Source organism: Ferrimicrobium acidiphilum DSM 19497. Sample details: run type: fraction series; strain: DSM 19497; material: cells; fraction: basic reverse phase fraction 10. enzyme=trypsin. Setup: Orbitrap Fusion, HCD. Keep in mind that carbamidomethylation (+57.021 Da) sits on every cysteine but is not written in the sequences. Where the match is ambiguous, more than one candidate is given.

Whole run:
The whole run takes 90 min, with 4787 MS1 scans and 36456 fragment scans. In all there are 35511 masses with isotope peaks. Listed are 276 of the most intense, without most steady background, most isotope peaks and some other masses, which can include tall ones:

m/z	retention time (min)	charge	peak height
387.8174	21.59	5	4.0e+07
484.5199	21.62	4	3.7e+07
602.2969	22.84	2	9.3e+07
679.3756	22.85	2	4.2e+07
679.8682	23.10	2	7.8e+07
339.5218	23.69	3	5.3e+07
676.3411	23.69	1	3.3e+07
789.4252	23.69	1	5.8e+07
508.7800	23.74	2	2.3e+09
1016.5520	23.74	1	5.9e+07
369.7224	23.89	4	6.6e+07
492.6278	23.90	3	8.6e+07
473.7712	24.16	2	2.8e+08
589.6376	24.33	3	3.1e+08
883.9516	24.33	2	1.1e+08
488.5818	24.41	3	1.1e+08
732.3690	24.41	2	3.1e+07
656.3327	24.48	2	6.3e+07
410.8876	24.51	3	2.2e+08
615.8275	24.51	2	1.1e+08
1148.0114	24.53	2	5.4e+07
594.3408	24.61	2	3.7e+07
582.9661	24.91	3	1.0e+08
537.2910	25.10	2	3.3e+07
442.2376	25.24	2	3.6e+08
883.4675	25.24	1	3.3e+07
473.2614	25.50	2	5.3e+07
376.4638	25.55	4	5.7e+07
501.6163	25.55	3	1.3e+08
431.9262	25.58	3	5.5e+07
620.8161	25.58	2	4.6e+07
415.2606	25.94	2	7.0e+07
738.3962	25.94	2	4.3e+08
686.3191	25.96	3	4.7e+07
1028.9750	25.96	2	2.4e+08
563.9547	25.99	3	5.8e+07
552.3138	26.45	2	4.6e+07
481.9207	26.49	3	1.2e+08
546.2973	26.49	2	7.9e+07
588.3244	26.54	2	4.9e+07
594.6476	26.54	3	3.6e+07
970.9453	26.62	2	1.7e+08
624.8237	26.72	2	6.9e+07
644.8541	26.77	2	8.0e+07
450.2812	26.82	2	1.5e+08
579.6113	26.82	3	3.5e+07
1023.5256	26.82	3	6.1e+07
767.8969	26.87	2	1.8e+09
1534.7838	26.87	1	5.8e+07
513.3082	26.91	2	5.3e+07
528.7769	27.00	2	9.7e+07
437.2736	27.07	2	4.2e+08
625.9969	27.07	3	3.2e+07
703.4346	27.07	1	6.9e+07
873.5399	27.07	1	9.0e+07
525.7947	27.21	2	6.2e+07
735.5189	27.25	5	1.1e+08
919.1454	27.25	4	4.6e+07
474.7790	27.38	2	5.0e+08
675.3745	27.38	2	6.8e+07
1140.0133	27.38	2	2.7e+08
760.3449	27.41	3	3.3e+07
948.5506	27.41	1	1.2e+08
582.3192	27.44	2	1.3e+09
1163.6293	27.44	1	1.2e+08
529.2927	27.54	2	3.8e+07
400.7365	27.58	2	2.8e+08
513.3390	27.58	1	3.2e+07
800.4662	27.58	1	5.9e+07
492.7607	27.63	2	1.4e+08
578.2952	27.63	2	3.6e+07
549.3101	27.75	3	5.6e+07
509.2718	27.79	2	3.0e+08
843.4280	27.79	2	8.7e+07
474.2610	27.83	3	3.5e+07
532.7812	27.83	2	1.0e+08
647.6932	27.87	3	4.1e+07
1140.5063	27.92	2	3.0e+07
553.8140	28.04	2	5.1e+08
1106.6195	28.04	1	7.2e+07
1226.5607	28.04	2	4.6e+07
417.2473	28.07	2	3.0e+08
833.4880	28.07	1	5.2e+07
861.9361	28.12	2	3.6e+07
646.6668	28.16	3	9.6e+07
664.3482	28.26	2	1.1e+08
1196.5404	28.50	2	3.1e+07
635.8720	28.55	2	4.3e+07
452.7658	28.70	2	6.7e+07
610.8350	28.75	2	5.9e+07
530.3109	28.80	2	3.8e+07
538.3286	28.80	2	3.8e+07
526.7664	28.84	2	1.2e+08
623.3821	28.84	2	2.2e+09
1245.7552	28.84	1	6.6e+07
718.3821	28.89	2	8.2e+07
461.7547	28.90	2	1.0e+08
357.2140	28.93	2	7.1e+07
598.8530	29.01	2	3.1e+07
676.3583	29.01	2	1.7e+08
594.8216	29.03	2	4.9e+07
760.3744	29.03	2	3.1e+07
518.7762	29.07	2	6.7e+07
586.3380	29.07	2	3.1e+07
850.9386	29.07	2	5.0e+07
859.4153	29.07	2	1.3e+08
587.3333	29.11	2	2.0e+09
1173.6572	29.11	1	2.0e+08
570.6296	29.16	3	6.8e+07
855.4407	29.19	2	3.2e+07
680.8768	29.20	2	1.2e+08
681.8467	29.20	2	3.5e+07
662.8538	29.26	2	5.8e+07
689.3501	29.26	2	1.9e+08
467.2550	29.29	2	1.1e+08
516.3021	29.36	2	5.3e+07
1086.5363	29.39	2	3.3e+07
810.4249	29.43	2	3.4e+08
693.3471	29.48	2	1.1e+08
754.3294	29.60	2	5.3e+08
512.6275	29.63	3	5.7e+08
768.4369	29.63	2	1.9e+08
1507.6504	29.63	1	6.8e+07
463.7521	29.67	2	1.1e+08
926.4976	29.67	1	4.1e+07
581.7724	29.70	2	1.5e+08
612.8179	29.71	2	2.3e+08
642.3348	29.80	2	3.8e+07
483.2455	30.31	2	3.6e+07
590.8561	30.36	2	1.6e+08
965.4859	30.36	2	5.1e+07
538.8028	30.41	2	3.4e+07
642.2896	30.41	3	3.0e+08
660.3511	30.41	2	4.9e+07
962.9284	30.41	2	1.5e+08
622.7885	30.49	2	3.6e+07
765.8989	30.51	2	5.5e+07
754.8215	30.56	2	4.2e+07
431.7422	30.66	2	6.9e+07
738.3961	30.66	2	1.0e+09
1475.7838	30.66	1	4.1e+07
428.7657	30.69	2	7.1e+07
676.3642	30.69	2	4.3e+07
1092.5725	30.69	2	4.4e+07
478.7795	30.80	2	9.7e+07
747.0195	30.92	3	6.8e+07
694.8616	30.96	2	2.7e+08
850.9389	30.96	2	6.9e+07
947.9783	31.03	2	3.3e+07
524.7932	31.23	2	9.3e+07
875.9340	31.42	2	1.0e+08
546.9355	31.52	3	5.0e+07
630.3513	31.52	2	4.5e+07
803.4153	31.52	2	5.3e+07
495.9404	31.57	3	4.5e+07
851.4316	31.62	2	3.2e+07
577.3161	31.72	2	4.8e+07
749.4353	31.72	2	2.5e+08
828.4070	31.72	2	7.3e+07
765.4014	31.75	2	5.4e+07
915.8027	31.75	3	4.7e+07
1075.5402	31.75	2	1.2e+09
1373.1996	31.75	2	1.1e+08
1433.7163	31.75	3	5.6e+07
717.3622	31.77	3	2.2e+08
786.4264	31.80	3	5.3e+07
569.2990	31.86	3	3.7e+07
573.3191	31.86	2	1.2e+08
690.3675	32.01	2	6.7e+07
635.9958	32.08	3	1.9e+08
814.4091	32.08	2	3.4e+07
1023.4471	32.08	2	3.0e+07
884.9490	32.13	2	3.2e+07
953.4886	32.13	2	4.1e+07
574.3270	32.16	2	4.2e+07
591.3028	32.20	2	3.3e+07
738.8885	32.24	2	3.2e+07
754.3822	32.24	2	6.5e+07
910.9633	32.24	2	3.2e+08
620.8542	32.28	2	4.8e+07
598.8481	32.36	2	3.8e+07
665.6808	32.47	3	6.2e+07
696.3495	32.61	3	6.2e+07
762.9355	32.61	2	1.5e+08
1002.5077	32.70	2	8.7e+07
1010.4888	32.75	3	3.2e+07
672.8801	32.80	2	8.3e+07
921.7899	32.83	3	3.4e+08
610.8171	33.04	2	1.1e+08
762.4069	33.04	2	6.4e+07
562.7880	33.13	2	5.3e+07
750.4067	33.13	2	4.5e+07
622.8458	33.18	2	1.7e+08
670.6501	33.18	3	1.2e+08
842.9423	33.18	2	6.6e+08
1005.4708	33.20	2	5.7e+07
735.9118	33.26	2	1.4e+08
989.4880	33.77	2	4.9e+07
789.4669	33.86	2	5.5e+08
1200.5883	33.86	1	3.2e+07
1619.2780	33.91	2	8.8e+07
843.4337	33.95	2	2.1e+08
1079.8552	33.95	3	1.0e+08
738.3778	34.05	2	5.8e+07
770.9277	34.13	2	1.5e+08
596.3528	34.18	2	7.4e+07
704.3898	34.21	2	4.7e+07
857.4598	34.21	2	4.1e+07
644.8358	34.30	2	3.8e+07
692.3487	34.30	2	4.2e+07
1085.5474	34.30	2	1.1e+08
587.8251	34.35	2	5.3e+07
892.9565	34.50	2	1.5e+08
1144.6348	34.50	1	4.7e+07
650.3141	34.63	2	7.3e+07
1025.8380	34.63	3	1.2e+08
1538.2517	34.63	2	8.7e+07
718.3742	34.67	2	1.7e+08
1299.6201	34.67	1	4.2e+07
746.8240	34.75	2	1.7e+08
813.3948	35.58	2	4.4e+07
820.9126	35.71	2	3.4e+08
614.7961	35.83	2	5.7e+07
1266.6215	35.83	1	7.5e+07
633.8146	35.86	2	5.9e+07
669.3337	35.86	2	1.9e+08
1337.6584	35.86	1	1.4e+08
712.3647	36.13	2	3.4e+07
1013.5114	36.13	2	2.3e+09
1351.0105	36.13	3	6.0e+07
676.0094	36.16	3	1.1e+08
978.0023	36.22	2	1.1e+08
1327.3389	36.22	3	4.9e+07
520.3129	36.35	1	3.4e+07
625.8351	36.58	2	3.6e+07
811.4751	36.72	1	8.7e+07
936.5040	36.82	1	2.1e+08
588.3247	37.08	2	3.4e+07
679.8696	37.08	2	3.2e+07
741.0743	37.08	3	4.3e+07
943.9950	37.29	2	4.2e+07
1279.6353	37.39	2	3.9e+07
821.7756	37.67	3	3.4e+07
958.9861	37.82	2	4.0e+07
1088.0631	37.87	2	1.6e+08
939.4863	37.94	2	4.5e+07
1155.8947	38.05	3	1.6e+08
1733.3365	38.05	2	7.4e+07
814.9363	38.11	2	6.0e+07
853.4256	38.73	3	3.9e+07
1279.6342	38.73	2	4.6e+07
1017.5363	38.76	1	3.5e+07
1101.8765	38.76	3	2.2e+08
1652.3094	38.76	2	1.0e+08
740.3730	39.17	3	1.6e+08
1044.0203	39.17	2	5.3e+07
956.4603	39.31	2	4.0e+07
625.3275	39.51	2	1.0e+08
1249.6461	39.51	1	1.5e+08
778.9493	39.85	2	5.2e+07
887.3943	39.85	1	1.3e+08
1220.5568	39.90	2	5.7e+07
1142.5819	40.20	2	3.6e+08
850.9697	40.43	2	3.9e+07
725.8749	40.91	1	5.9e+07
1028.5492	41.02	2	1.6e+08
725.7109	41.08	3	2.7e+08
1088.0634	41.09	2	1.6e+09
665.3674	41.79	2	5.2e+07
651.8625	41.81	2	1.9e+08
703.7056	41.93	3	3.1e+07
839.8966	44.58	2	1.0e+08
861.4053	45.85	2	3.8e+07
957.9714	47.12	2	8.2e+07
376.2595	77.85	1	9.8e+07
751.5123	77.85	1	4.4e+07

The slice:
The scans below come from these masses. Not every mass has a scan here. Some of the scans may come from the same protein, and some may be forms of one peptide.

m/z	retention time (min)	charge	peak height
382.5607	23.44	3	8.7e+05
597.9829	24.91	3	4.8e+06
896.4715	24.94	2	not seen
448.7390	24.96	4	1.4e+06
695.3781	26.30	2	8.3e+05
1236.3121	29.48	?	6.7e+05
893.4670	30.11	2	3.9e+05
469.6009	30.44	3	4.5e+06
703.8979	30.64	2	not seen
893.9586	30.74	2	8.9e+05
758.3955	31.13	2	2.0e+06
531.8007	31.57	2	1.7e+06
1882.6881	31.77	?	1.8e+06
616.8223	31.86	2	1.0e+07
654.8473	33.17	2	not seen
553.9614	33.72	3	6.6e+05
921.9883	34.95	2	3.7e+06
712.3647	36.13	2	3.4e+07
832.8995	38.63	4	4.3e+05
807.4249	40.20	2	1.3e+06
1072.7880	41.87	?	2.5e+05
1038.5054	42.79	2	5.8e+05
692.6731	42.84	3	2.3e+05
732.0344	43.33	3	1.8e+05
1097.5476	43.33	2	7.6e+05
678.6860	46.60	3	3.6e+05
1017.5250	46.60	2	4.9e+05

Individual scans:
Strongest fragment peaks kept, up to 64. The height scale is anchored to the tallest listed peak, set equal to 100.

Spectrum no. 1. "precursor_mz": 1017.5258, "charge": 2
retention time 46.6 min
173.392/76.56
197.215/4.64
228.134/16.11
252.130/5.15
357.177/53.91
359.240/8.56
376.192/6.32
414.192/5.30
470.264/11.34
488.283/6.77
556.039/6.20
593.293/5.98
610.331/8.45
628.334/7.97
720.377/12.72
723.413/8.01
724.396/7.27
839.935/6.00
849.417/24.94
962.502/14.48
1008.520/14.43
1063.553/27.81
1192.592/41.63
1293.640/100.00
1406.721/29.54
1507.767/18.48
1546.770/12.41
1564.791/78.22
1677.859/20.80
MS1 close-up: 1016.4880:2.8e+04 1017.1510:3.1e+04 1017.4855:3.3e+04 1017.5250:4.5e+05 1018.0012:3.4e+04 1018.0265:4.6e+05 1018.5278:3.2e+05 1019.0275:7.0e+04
Sequence: LNQ[+0.9840]IGTLTETLETMELAR [strong, 95%]
Peaks accounted for:
- y(11), 1293.640
- y(14), 1564.791
- b(3), 357.177
- y(10), 1192.592
- y(12), 1406.721
- y(9), 1063.553
- y(7), 849.417
- y(15), 1677.859
- y(13), 1507.767
- b(2), 228.134
- y(8), 962.502
- prec-H2O 2+, 1008.520
- y(6), 720.377
- b(14), 1546.770
- b(4), 470.264
- y(3), 359.240
- b(7)-H2O, 723.413
- b(6), 628.334
- b(7)-NH3, 724.396
- y(4), 488.283

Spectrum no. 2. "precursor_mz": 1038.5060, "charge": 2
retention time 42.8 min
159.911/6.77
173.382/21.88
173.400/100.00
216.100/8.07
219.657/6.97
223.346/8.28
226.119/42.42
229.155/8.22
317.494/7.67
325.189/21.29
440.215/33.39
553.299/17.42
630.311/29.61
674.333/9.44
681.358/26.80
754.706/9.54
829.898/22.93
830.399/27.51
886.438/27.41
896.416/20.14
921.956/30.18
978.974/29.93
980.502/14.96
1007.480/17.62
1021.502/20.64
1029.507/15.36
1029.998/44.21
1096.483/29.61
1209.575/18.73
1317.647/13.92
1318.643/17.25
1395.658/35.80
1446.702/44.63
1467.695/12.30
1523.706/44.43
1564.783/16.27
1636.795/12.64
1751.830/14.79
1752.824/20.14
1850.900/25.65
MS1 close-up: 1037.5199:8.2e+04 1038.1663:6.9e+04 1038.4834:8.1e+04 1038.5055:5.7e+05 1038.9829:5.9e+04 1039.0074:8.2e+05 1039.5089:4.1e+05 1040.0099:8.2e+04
Sequence: PQVDLGAWLAEHEPDLANT [very strong, 99%]
Peaks accounted for:
- b(13), 1446.702
- y(14), 1523.706
- prec-NH3 2+, 1029.998
- b(2), 226.119
- y(12), 1395.658
- b(4), 440.215
- b(17) 2+, 921.956
- b(18) 2+, 978.974
- y(6), 630.311
- y(10), 1096.483
- b(15) 2+ M+1, 830.399
- b(16) 2+, 886.438
- b(7), 681.358
- y(17), 1850.900
- b(15) 2+, 829.898
- b(3), 325.189
- y(8), 896.416
- y(16) M+1, 1752.824
- y(11), 1209.575
- b(5), 553.299
- b(12) M+1, 1318.643
- prec-H2O 2+, 1029.507
- y(16), 1751.830
- b(12), 1317.647
- y(15), 1636.795
- y(2)-H2O, 216.100

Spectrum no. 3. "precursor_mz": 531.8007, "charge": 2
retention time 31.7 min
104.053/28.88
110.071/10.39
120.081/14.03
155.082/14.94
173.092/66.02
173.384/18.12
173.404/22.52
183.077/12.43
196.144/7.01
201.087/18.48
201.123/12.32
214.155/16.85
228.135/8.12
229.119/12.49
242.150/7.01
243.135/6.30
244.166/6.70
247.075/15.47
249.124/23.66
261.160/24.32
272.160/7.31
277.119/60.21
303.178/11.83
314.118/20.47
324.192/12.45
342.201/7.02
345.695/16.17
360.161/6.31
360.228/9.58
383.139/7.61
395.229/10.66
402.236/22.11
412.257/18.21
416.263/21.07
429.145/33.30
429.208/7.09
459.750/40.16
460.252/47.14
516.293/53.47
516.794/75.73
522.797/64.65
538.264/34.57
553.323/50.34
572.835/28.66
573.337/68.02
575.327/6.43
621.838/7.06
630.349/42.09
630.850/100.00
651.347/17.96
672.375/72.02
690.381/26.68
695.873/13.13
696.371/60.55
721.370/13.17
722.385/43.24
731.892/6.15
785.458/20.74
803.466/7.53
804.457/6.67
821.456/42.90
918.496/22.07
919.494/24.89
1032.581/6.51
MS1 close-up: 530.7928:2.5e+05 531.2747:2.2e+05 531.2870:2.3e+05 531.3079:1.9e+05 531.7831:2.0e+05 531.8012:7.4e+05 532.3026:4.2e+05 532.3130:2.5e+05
Sequence: QLVAIEFSR [moderate, 75%]; none of these [very weak, 25%]
Peaks accounted for:
- prec-H2O 2+, 522.797
- y(6), 722.385
- y(7), 821.456
- y(4), 538.264
- b(4), 412.257
- y(5), 651.347
- a(2), 214.155
- immonium F, 120.081
- b(3)-NH3, 324.192
- b(4)-NH3, 395.229
- b(2), 242.150
Another precursor seems to contribute: EAMDLIDLHHLAGR [z=3] - b(2) 201.087, y(3) 303.178, y(4) 416.263, y(5) 553.323, y(6) 690.381, y(7) 803.466, y(8) 918.496

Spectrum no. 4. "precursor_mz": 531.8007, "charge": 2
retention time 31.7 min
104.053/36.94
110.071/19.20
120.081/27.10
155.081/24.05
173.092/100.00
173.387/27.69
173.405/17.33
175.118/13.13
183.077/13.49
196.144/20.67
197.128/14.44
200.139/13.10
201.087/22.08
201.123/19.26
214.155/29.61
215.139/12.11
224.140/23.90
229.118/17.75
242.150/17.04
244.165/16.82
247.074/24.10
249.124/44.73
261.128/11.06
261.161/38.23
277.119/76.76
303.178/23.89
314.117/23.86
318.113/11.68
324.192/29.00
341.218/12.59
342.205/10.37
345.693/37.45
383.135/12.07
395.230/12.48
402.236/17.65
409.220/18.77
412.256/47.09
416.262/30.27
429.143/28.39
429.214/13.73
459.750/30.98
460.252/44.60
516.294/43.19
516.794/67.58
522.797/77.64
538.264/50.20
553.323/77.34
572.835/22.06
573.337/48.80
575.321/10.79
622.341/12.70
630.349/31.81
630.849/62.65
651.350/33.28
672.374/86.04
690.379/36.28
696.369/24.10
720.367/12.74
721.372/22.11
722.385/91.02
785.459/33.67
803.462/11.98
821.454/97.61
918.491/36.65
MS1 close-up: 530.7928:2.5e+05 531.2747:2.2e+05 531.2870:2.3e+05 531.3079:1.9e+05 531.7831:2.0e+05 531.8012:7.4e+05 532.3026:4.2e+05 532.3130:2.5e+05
Sequence: QLVAIEFSR [strong, 95%]
Peaks accounted for:
- y(7), 821.454
- y(6), 722.385
- prec-H2O 2+, 522.797
- y(4), 538.264
- b(4), 412.256
- y(5), 651.350
- a(2), 214.155
- b(3)-NH3, 324.192
- immonium F, 120.081
- b(2)-H2O, 224.140
- y(3), 409.220
- b(2), 242.150
- y(1), 175.118
- b(3), 341.218
- b(4)-NH3, 395.230
Another precursor seems to contribute: EAMDLIDLHHLAGR [z=3] - b(2) 201.087, y(3) 303.178, y(4) 416.262, y(5) 553.323, y(6) 690.379, y(7) 803.462, y(8) 918.491

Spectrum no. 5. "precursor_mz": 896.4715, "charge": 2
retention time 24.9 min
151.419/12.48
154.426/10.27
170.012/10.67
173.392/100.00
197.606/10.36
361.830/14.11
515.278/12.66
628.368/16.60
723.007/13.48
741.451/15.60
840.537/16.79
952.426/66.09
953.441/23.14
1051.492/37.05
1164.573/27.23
Sequence: GSLKEILVGPAHENDGR [strong, 90%]
Peaks accounted for:
- y(9), 952.426
- y(10), 1051.492
- y(11), 1164.573
- b(6), 628.368
- b(7), 741.451
- b(5), 515.278

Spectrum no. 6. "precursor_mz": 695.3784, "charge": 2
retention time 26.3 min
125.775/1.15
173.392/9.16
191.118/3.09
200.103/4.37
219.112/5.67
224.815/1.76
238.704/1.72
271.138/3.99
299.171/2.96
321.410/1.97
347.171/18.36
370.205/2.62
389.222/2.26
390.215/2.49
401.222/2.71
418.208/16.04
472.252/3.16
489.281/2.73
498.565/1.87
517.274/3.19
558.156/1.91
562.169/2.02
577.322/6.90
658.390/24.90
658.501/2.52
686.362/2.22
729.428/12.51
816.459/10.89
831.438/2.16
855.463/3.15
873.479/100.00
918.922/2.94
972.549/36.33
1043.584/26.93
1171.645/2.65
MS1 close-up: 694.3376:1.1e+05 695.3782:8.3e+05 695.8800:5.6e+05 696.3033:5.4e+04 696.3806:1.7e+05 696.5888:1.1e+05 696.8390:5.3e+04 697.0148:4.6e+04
Sequence: FAQAVGSAPSSVIR [very strong, 99%]
Peaks accounted for:
- y(9), 873.479
- y(10), 972.549
- y(11), 1043.584
- y(6), 658.390
- b(3), 347.171
- b(4), 418.208
- y(7), 729.428
- y(8), 816.459
- y(12)-H2O 2+, 577.322
- b(2), 219.112
- int AQ, 200.103
- int AQA, 271.138
- b(5), 517.274
- y(9)-H2O, 855.463
- a(2), 191.118
- int QAV, 299.171
- a(5), 489.281
- y(12), 1171.645
- a(4), 390.215

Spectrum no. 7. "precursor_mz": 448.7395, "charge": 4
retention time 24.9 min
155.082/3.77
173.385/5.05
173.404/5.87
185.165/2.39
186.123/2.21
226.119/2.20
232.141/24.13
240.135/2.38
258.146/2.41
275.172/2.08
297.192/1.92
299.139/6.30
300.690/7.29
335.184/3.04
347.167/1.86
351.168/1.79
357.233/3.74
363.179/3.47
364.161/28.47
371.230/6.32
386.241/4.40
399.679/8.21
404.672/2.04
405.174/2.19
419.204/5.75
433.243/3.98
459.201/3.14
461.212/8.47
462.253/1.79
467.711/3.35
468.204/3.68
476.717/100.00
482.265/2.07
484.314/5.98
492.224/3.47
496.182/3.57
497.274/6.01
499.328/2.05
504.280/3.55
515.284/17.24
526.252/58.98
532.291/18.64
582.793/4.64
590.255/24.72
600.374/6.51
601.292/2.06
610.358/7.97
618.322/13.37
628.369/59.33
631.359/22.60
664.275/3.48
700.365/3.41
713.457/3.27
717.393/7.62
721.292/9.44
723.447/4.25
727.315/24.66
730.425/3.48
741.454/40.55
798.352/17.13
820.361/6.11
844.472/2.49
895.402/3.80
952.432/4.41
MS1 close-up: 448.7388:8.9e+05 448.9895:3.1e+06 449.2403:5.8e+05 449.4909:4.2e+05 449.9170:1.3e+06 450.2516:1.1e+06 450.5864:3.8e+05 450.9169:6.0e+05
Same neutral mass as scan 5, in a different charge state and at about the same time. The peaks in common include that scan's b(5), b(6), b(7) and y(9).
Sequence: GSLKEILVGPAHENDGR [very strong, 99%]
Peaks accounted for:
- y(9) 2+, 476.717
- b(6), 628.369
- y(10) 2+, 526.252
- b(7), 741.454
- y(6) 2+, 364.161
- y(5), 590.255
- y(6), 727.315
- y(2), 232.141
- b(5), 515.284
- y(7), 798.352
- y(4), 461.212
- y(7) 2+, 399.679
- b(6)-H2O, 610.358
- a(6), 600.374
- b(7) 2+, 371.230
- y(8) 3+, 299.139
- b(5)-H2O, 497.274
- int LKEI, 484.314
- y(11) 2+, 582.793
- y(9), 952.432
- b(4), 386.241
- b(7)-H2O, 723.447
- y(8), 895.402
- int GP, 155.082
- y(9)-NH3 2+, 468.204
- int HEND, 496.182
- int PAHEND, 664.275
- int GPAH, 363.179
- y(9)-H2O 2+, 467.711
- a(7), 713.457
- b(3), 258.146
- b(3)-H2O, 240.135
- int GPA, 226.119
- y(3), 347.167
- y(10) 3+, 351.168

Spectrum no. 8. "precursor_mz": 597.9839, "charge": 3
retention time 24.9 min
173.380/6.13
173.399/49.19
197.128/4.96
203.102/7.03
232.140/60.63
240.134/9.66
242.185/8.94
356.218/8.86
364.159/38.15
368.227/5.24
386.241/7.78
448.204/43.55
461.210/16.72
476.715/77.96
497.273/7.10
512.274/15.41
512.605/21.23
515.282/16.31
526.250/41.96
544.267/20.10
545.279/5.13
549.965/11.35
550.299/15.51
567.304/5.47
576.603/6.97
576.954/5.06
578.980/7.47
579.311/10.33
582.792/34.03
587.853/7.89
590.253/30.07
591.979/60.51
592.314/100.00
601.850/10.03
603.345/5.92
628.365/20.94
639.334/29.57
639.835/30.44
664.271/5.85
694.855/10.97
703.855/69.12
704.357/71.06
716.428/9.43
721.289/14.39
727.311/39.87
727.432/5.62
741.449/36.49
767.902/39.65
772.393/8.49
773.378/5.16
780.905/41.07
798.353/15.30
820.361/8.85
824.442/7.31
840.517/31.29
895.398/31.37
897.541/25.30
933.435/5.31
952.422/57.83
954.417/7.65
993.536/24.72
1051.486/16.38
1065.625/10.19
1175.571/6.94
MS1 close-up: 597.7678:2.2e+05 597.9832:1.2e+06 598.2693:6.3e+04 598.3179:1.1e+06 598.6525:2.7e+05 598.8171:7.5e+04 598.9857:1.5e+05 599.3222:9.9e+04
Same neutral mass as scan 7, in a different charge state and at about the same time. Shared peaks include scan 7's y(6), y(6) 2+, y(7), y(8), y(9), y(9) 2+, y(10) 2+ and y(11) 2+.
Sequence: GSLKEILVGPAHENDGR [very strong, 99%]
Peaks accounted for:
- prec-H2O 3+ M+1, 592.314
- y(9) 2+, 476.715
- y(13) 2+ M+1, 704.357
- y(13) 2+, 703.855
- y(2), 232.140
- prec-H2O 3+, 591.979
- y(9), 952.422
- y(8) 2+, 448.204
- y(10) 2+, 526.250
- b(15) 2+, 780.905
- y(6), 727.311
- y(14) 2+, 767.902
- y(6) 2+, 364.159
- b(7), 741.449
- y(11) 2+, 582.792
- y(8), 895.398
- b(8), 840.517
- y(12) 2+ M+1, 639.835
- y(5), 590.253
- y(12) 2+, 639.334
- b(9), 897.541
- y(14) 3+ M+1, 512.605
- b(6), 628.365
- y(4), 461.210
- y(10), 1051.486
- b(5), 515.282
- y(15) 3+ M+1, 550.299
- y(14) 3+, 512.274
- y(7), 798.353
- y(15) 3+, 549.965
- y(13)-H2O 2+, 694.855
- b(11), 1065.625
- b(12) 2+, 601.850
- b(3)-H2O, 240.134
- int LK, 242.185
- int EIL, 356.218
- b(15)-NH3 2+, 772.393
- b(4), 386.241
- y(15) 2+, 824.442
- b(5)-H2O, 497.273
- int PAHEND, 664.271
- b(4)-H2O, 368.227

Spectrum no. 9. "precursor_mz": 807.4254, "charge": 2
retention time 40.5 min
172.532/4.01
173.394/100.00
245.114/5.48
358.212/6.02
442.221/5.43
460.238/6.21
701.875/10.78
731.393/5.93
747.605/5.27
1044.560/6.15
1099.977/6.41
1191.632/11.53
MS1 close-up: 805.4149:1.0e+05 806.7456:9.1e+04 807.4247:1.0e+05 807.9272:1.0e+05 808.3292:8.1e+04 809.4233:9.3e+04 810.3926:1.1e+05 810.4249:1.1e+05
Sequence: PDPIFAEIASLPSEK [strong, 90%]
Peaks accounted for:
- y(11), 1191.632
- y(4), 460.238
- y(10), 1044.560
- y(7), 731.393

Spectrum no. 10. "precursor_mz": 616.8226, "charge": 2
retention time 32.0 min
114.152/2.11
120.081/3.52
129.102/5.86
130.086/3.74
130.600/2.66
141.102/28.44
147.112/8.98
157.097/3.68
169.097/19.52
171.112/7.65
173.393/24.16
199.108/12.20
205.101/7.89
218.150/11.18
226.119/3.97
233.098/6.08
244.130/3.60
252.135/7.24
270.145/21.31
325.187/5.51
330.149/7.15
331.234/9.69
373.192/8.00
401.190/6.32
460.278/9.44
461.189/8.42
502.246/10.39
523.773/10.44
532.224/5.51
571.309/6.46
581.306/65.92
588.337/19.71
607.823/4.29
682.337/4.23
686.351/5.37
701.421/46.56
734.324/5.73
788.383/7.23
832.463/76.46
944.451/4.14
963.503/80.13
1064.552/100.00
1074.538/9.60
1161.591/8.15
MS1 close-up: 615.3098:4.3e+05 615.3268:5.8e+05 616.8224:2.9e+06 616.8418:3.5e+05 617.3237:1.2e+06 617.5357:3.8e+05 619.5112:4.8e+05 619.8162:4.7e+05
Sequence: APTMMIQELAK [very strong, 99%]
Peaks accounted for:
- y(9), 1064.552
- y(8), 963.503
- y(7), 832.463
- y(10) 2+, 581.306
- y(6), 701.421
- a(2), 141.102
- b(3), 270.145
- y(5), 588.337
- b(2), 169.097
- int PT, 199.108
- y(2), 218.150
- y(9)-H2O 2+, 523.773
- y(3), 331.234
- y(4), 460.278
- y(1), 147.112
- int PTMM, 461.189
- y(10), 1161.591
- a(4), 373.192
- int TM-CO, 205.101
- int PT-CO, 171.112
- b(3)-H2O, 252.135
- int PTM, 330.149
- y(5)-NH3, 571.309
- b(4), 401.190
- int TM, 233.098
- y(1)-H2O, 129.102
- b(5), 532.224
- prec-H2O 2+, 607.823
- y(1)-NH3, 130.086

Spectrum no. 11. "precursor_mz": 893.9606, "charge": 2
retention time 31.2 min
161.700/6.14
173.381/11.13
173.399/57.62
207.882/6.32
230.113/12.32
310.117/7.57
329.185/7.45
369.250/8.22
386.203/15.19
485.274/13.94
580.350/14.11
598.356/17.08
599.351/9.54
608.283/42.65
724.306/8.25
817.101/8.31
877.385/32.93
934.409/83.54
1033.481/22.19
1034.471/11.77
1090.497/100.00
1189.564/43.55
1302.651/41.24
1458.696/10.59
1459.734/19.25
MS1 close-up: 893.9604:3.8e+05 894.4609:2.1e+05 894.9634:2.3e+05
Sequence: TGAVGVLVGVGPGN[+0.9840]ACTTR [very strong, 98%]
Peaks accounted for:
- y(11), 1090.497
- y(9), 934.409
- y(12), 1189.564
- y(5), 608.283
- y(13), 1302.651
- y(8), 877.385
- y(10), 1033.481
- b(7), 598.356
- b(5), 386.203
- b(7)-H2O, 580.350
- b(6), 485.274
- b(3), 230.113
- int VGVL, 369.250
- b(4), 329.185

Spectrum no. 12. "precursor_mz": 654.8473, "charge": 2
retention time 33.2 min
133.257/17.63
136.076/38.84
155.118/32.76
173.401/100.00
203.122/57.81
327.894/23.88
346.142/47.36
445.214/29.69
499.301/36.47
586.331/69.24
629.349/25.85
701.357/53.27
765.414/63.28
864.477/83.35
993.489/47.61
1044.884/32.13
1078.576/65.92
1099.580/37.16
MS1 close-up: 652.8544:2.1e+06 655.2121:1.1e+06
Sequence: VMDVVYQ[+0.9840]VNLK [moderate, 65%]; VMDVVYQVN[+0.9840]LK [very weak, 20%]; none of these [very weak, 15%]
Peaks accounted for (top candidate):
- y(7), 864.477
- y(9), 1078.576
- y(6), 765.414
- a(2), 203.122
- b(3), 346.142
- immonium Y, 136.076
- b(4), 445.214

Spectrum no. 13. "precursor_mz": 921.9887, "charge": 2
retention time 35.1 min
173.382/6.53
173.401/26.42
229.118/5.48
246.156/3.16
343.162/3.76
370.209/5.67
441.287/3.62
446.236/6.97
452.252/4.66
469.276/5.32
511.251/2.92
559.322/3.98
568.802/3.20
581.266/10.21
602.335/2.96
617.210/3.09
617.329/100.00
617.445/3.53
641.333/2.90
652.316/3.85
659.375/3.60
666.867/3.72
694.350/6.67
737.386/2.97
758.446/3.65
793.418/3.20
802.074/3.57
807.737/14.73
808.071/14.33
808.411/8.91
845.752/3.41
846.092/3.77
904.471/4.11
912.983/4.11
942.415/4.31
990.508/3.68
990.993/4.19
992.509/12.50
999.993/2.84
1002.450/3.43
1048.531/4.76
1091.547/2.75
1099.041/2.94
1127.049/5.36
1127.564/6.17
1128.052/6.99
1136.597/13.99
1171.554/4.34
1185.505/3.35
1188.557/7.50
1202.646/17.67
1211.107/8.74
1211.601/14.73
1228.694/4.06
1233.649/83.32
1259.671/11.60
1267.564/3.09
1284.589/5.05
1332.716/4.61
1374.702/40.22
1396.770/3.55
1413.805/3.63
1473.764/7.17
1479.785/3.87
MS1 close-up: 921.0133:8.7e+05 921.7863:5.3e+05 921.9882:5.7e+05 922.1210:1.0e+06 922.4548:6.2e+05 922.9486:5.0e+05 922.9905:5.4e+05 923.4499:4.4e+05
Sequence: AIANVN[+0.9840]GPIAGAVIGYDAR [very strong, 99%]
Peaks accounted for:
- y(14), 1374.702
- y(12), 1202.646
- y(10), 992.509
- y(13), 1259.671
- y(5), 581.266
- y(15), 1473.764
- y(6), 694.350
- b(4), 370.209
- b(5), 469.276
- b(5)-NH3, 452.252
- prec-H2O 2+, 912.983
- y(7), 793.418
- y(2), 246.156
- y(15) 2+, 737.386

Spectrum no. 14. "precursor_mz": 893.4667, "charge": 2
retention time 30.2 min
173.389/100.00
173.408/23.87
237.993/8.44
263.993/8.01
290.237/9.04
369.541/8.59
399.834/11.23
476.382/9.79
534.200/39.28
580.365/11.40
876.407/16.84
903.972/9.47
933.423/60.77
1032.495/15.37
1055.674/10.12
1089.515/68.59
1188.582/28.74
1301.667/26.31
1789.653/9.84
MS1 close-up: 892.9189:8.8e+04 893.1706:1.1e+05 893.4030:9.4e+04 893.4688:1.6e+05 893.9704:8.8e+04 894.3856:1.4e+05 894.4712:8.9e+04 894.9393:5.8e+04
Relative to scan 11, this peptide measures about 0.99 Da lighter. Shifted by that mass: that scan's y(8) to 876.407, y(9) to 933.423, y(10) to 1032.495, y(11) to 1089.515, y(12) to 1188.582.
Sequence: TGAVGVLVGVGPGNACTTR [strong, 90%]
Peaks accounted for:
- y(11), 1089.515
- y(9), 933.423
- y(12), 1188.582
- y(13), 1301.667
- y(8), 876.407
- y(10), 1032.495

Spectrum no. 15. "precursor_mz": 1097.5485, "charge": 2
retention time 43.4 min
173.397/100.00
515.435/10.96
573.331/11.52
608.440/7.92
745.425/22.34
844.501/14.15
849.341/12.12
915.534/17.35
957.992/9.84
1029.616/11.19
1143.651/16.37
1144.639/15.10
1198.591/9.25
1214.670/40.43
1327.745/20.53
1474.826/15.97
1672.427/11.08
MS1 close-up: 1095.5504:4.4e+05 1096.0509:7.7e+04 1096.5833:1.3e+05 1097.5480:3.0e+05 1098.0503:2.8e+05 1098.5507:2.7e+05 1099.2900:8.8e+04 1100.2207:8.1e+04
Sequence: SGETEDTFIADLAVATGAGQIK [strong, 90%]
Peaks accounted for:
- y(13), 1214.670
- y(8), 745.425
- y(14), 1327.745
- y(10), 915.534
- y(12), 1143.651
- y(15), 1474.826
- y(9), 844.501
- b(8)-H2O, 849.341
- y(6), 573.331

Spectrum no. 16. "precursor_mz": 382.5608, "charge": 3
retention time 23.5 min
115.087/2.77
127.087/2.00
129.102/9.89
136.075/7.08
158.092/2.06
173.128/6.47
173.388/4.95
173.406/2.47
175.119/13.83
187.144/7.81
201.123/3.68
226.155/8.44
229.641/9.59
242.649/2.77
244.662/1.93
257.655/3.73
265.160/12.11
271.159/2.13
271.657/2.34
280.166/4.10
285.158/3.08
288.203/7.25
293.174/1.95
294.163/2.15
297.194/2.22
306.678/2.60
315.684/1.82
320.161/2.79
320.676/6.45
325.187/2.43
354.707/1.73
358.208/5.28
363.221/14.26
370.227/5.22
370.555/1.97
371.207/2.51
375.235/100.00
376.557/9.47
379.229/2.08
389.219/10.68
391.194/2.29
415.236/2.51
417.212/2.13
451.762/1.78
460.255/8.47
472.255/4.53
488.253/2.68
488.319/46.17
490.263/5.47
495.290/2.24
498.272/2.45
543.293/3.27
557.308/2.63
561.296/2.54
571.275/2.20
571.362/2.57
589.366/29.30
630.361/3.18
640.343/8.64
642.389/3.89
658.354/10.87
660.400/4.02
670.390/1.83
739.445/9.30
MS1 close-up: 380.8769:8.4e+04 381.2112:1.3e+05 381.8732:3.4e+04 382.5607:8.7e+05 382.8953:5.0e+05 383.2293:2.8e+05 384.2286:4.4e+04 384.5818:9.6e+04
Sequence: unknown

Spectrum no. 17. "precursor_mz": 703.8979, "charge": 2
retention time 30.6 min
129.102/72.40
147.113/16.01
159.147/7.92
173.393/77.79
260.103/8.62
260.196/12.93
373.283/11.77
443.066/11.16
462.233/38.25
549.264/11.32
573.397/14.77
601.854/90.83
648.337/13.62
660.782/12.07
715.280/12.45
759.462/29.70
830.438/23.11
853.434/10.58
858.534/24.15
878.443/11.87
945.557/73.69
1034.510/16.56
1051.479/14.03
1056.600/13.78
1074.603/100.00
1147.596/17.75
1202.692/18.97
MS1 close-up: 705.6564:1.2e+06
Sequence: GFKESVADSILIK [very strong, 99%]
Peaks accounted for:
- y(10), 1074.603
- y(11) 2+, 601.854
- y(9), 945.557
- y(1)-H2O, 129.102
- b(4), 462.233
- y(7), 759.462
- y(8), 858.534
- y(11), 1202.692
- b(11), 1147.596
- b(10), 1034.510
- y(1), 147.113
- y(5), 573.397
- y(10)-H2O, 1056.600
- b(6), 648.337
- y(2), 260.196
- y(3), 373.283
- b(5), 549.264

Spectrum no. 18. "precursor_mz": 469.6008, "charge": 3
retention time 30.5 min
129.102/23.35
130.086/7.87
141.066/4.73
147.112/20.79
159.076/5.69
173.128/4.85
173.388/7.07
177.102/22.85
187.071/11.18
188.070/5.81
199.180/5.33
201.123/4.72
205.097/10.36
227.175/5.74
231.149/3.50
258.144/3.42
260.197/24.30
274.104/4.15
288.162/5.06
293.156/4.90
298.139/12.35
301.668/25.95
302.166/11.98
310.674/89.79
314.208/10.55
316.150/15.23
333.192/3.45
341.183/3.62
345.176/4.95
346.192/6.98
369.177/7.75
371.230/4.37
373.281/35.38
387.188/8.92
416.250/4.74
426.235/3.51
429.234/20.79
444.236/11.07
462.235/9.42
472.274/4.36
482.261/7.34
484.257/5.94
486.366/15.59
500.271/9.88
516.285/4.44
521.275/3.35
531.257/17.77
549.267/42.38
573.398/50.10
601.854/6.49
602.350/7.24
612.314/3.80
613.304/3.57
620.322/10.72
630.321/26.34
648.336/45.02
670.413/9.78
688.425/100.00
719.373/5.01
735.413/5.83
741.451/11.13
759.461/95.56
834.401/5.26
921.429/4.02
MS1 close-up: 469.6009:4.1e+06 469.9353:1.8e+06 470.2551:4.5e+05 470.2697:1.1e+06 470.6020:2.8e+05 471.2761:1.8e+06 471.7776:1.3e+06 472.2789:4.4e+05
The same neutral mass as scan 17, in a different charge state and at about the same time. Shared peaks include scan 17's b(5), b(6), y(1), y(2), y(3), y(5), y(7) and y(11) 2+.
Sequence: GFKESVADSILIK [very strong, 99%]
Peaks accounted for:
- y(6), 688.425
- y(7), 759.461
- y(5), 573.398
- b(6), 648.336
- b(5), 549.267
- y(3), 373.281
- b(6)-H2O, 630.321
- y(2), 260.197
- y(1)-H2O, 129.102
- a(2), 177.102
- y(1), 147.112
- int DSIL, 429.234
- b(5)-H2O, 531.257
- y(4), 486.366
- int ESV, 316.150
- int ESV-H2O, 298.139
- int AD, 187.071
- y(7)-H2O, 741.451
- int SIL, 314.208
- b(2), 205.097
- y(6)-H2O, 670.413
- b(4), 462.235
- int ESVA, 387.188
- y(1)-NH3, 130.086
- y(11) 2+, 601.854
- int IL, 227.175
- int AD-CO, 159.076
- int IL-CO, 199.180
- b(8), 834.401
- b(7), 719.373
- int KES, 345.176
- int SI-CO, 173.128
- int SI, 201.123
- y(7)-H2O 2+, 371.230
- int ADS, 274.104
- b(9), 921.429
- b(3), 333.192
- int KE, 258.144
- a(5), 521.275

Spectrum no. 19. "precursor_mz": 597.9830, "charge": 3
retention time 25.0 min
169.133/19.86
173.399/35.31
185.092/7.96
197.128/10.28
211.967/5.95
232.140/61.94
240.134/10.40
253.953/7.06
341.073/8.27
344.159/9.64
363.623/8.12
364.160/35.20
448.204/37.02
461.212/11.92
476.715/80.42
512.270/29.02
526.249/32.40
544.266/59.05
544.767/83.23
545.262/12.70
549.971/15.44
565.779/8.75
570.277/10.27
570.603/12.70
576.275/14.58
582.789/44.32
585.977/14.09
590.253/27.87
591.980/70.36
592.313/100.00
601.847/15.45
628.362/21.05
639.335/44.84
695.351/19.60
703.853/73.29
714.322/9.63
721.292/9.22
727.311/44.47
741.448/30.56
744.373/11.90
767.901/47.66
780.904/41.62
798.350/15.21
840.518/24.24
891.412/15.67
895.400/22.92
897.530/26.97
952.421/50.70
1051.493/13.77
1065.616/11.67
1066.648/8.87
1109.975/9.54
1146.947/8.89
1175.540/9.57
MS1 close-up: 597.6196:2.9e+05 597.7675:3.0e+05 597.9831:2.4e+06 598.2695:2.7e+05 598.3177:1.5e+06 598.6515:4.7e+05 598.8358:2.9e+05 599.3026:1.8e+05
Same neutral mass as scan 5, in a different charge state and at about the same time. Recurring here: scan 5's b(6), b(7), y(9) and y(10).
Sequence: GSLKEILVGPAHENDGR [very strong, 99%]
Peaks accounted for:
- prec-NH3 3+, 592.313
- y(9) 2+, 476.715
- y(13) 2+, 703.853
- prec-H2O 3+, 591.980
- y(2), 232.140
- y(9), 952.421
- y(14) 2+, 767.901
- y(12) 2+, 639.335
- y(6), 727.311
- y(11) 2+, 582.789
- b(15) 2+, 780.904
- y(8) 2+, 448.204
- y(6) 2+, 364.160
- y(10) 2+, 526.249
- b(7), 741.448
- y(14) 3+, 512.270
- y(5), 590.253
- b(9), 897.530
- b(8), 840.518
- y(8), 895.400
- b(6), 628.362
- b(12) 2+, 601.847
- y(7), 798.350
- y(10), 1051.493
- y(4), 461.212
- b(3)-H2O, 240.134

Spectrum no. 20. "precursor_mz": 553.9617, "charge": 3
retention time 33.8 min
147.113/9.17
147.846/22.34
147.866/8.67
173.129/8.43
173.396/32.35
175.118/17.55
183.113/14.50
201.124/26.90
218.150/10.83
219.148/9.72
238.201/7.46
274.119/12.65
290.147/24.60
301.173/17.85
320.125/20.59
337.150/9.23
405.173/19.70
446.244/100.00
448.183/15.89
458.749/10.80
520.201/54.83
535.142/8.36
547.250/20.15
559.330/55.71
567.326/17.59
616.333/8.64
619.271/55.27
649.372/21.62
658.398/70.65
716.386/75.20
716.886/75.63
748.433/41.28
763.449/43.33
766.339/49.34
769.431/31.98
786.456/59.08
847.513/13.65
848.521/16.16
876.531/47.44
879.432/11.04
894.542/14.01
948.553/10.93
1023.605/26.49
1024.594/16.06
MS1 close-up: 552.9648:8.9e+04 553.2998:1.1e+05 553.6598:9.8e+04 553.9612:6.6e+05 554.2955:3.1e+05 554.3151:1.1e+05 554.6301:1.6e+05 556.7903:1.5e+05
Sequence: unknown

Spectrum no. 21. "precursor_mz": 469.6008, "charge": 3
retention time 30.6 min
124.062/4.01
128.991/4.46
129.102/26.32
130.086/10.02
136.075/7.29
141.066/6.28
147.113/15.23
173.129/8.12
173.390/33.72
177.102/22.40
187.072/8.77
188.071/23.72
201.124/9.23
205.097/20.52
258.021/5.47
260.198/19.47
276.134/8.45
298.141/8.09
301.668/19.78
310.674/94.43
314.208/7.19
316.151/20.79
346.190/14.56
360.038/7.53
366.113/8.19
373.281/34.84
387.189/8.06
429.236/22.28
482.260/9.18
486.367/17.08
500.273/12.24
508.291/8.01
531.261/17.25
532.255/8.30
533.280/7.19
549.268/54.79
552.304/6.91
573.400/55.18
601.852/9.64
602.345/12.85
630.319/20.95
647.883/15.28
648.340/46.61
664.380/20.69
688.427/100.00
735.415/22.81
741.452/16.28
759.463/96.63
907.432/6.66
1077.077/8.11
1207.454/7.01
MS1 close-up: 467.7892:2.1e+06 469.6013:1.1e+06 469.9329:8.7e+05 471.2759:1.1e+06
The same precursor as scan 18 and at about the same time. Shared peaks include scan 18's y(1), y(2), y(3), y(4), y(5), y(6), y(7) and y(11) 2+.
Sequence: GFKESVADSILIK [very strong, 99%]
Peaks accounted for:
- y(6), 688.427
- y(7), 759.463
- y(5), 573.400
- b(5), 549.268
- b(6), 648.340
- y(3), 373.281
- y(1)-H2O, 129.102
- a(2), 177.102
- int DSIL, 429.236
- b(6)-H2O, 630.319
- int ESV, 316.151
- b(2), 205.097
- y(2), 260.198
- b(5)-H2O, 531.261
- y(4), 486.367
- y(7)-H2O, 741.452
- y(1), 147.113
- y(1)-NH3, 130.086
- y(11) 2+, 601.852
- int SI, 201.124
- int AD, 187.072
- int SI-CO, 173.129
- int ESV-H2O, 298.141
- int ESVA, 387.189
- int SIL, 314.208

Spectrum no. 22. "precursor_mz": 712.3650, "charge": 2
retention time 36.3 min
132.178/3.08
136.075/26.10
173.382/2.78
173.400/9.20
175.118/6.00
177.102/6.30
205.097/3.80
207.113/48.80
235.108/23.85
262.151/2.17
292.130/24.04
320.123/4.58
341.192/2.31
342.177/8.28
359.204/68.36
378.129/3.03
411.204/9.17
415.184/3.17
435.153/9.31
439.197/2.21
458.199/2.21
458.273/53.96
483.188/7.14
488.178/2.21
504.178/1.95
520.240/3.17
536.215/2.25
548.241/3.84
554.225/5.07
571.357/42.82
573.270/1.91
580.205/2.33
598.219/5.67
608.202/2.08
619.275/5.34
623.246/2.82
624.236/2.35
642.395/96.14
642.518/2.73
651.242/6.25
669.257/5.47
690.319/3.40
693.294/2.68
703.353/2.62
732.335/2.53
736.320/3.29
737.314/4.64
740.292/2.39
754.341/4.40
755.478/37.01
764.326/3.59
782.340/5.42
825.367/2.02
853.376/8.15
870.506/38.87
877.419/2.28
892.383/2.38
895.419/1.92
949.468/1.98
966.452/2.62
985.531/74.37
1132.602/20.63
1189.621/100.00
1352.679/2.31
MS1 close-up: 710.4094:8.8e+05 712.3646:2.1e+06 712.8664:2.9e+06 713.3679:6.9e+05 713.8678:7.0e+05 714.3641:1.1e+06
Sequence: AYGFDDIAIVPSR [very strong, 99%]
Peaks accounted for:
- y(11), 1189.621
- y(6), 642.395
- y(9), 985.531
- y(3), 359.204
- y(4), 458.273
- a(2), 207.113
- y(5), 571.357
- y(8), 870.506
- y(7), 755.478
- immonium Y, 136.075
- b(3), 292.130
- b(2), 235.108
- y(10), 1132.602
- int GFDD, 435.153
- a(4), 411.204
- y(3)-NH3, 342.177
- b(8), 853.376
- int YGFD, 483.188
- int GF-CO, 177.102
- b(6)-H2O, 651.242
- y(1), 175.118
- b(6), 669.257
- b(7), 782.340
- b(5), 554.225
- int GFD, 320.123
- a(7), 754.341
- int GF, 205.097
- b(7)-H2O, 764.326
- int DDIA, 415.184
- int FDD, 378.129
- b(9), 966.452
- y(3)-H2O, 341.192
- y(12), 1352.679
- b(5)-H2O, 536.215
- b(4), 439.197
- y(2), 262.151

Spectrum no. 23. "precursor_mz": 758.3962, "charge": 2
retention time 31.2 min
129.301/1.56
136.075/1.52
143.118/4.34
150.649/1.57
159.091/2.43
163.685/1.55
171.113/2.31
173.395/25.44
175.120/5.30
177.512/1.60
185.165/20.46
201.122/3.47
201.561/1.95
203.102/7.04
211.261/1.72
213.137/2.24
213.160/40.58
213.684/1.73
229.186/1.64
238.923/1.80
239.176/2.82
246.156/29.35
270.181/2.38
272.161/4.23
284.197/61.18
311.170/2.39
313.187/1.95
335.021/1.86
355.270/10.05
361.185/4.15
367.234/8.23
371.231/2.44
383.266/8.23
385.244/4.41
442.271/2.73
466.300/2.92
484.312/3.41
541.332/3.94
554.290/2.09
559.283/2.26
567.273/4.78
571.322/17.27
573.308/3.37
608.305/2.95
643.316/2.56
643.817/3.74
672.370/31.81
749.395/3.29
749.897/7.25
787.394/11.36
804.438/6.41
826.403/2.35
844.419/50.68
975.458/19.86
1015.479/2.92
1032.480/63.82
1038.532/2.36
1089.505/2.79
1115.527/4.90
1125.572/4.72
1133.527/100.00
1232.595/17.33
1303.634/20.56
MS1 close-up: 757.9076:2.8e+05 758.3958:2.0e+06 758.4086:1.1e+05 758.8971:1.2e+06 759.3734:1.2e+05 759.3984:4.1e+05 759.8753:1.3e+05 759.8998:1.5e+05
Sequence: VLAVTGMGDTPIDAR [very strong, 99%]
Peaks accounted for:
- y(11), 1133.527
- y(10), 1032.480
- b(3), 284.197
- b(9), 844.419
- b(2), 213.160
- b(7), 672.370
- y(2), 246.156
- y(13), 1303.634
- a(2), 185.165
- y(9), 975.458
- y(12), 1232.595
- y(5), 571.322
- y(7), 787.394
- a(4), 355.270
- b(4), 383.266
- y(1), 175.120
- y(11)-H2O, 1115.527
- y(11) 2+, 567.273
- int LAVT, 385.244
- int AV-CO, 143.118
- int AVT, 272.161
- y(3), 361.185
- b(6), 541.332
- y(13)-H2O 2+ M+1, 643.817
- int VT, 201.122
- b(5), 484.312
- prec-H2O 2+, 749.395
- b(5)-H2O, 466.300
- y(13)-H2O 2+, 643.316
- int AV, 171.113
- y(5)-NH3, 554.290

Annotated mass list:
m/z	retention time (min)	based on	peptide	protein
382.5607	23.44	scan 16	unknown	-
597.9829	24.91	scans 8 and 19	GSLKEILVGPAHENDGR	Putative oxidoreductase (A0A0D8FWX2)
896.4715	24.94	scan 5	GSLKEILVGPAHENDGR	Putative oxidoreductase (A0A0D8FWX2)
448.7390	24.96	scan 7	GSLKEILVGPAHENDGR	Putative oxidoreductase (A0A0D8FWX2)
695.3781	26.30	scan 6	FAQAVGSAPSSVIR	glpC4
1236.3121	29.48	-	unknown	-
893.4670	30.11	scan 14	TGAVGVLVGVGPGNACTTR	Putative oxidoreductase (A0A0D8FWX2)
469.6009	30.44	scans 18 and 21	GFKESVADSILIK	eno
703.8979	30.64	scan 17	GFKESVADSILIK	eno
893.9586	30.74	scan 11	TGAVGVLVGVGPGN[+0.9840]ACTTR	Putative oxidoreductase (A0A0D8FWX2)
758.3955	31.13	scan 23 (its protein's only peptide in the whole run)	VLAVTGMGDTPIDAR	purD (rests on one peptide)
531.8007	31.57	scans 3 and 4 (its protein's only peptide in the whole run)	QLVAIEFSR	Uncharacterized protein (A0A0D8FXG1) (rests on one peptide)
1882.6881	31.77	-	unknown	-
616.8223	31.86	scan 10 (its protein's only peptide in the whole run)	APTMMIQELAK	budC (rests on one peptide)
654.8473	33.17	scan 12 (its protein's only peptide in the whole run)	VMDVVYQ[+0.9840]VNLK (site uncertain)	budC (rests on one peptide)
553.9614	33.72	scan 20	unknown	-
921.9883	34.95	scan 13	AIANVN[+0.9840]GPIAGAVIGYDAR	eno
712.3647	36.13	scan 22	AYGFDDIAIVPSR	Putative oxidoreductase (A0A0D8FWX2)
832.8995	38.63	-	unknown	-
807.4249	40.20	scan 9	PDPIFAEIASLPSEK	Putative oxidoreductase (A0A0D8FWX2)
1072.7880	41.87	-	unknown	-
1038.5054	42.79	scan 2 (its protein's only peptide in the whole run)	PQVDLGAWLAEHEPDLANT	ydjH (rests on one peptide)
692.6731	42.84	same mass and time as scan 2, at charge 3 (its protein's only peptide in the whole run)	PQVDLGAWLAEHEPDLANT	ydjH (rests on one peptide)
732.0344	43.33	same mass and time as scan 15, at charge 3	SGETEDTFIADLAVATGAGQIK	eno
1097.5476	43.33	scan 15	SGETEDTFIADLAVATGAGQIK	eno
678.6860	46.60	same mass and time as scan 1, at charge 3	LNQ[+0.9840]IGTLTETLETMELAR	eno
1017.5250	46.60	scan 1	LNQ[+0.9840]IGTLTETLETMELAR	eno

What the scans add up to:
- Scans 1, 13, 15, 17, 18 and 21: 4 peptides of Enolase (eno, A0A0D8FVC8). These scans cover residues 70-88, 328-358 and 370-391 of its 428 residues.
- Scans 5, 7, 8, 9, 11, 14, 19 and 22: 4 peptides of Putative oxidoreductase (FEAC_05060, A0A0D8FWX2). These scans cover residues 15-27, 88-102, 207-225 and 321-337 of its 387 residues.
- Scans 10 and 12: 2 peptides of Diacetyl reductase [(S)-acetoin forming] (budC, A0A0D8FRR9). These scans cover residues 104-125 of its 249 residues.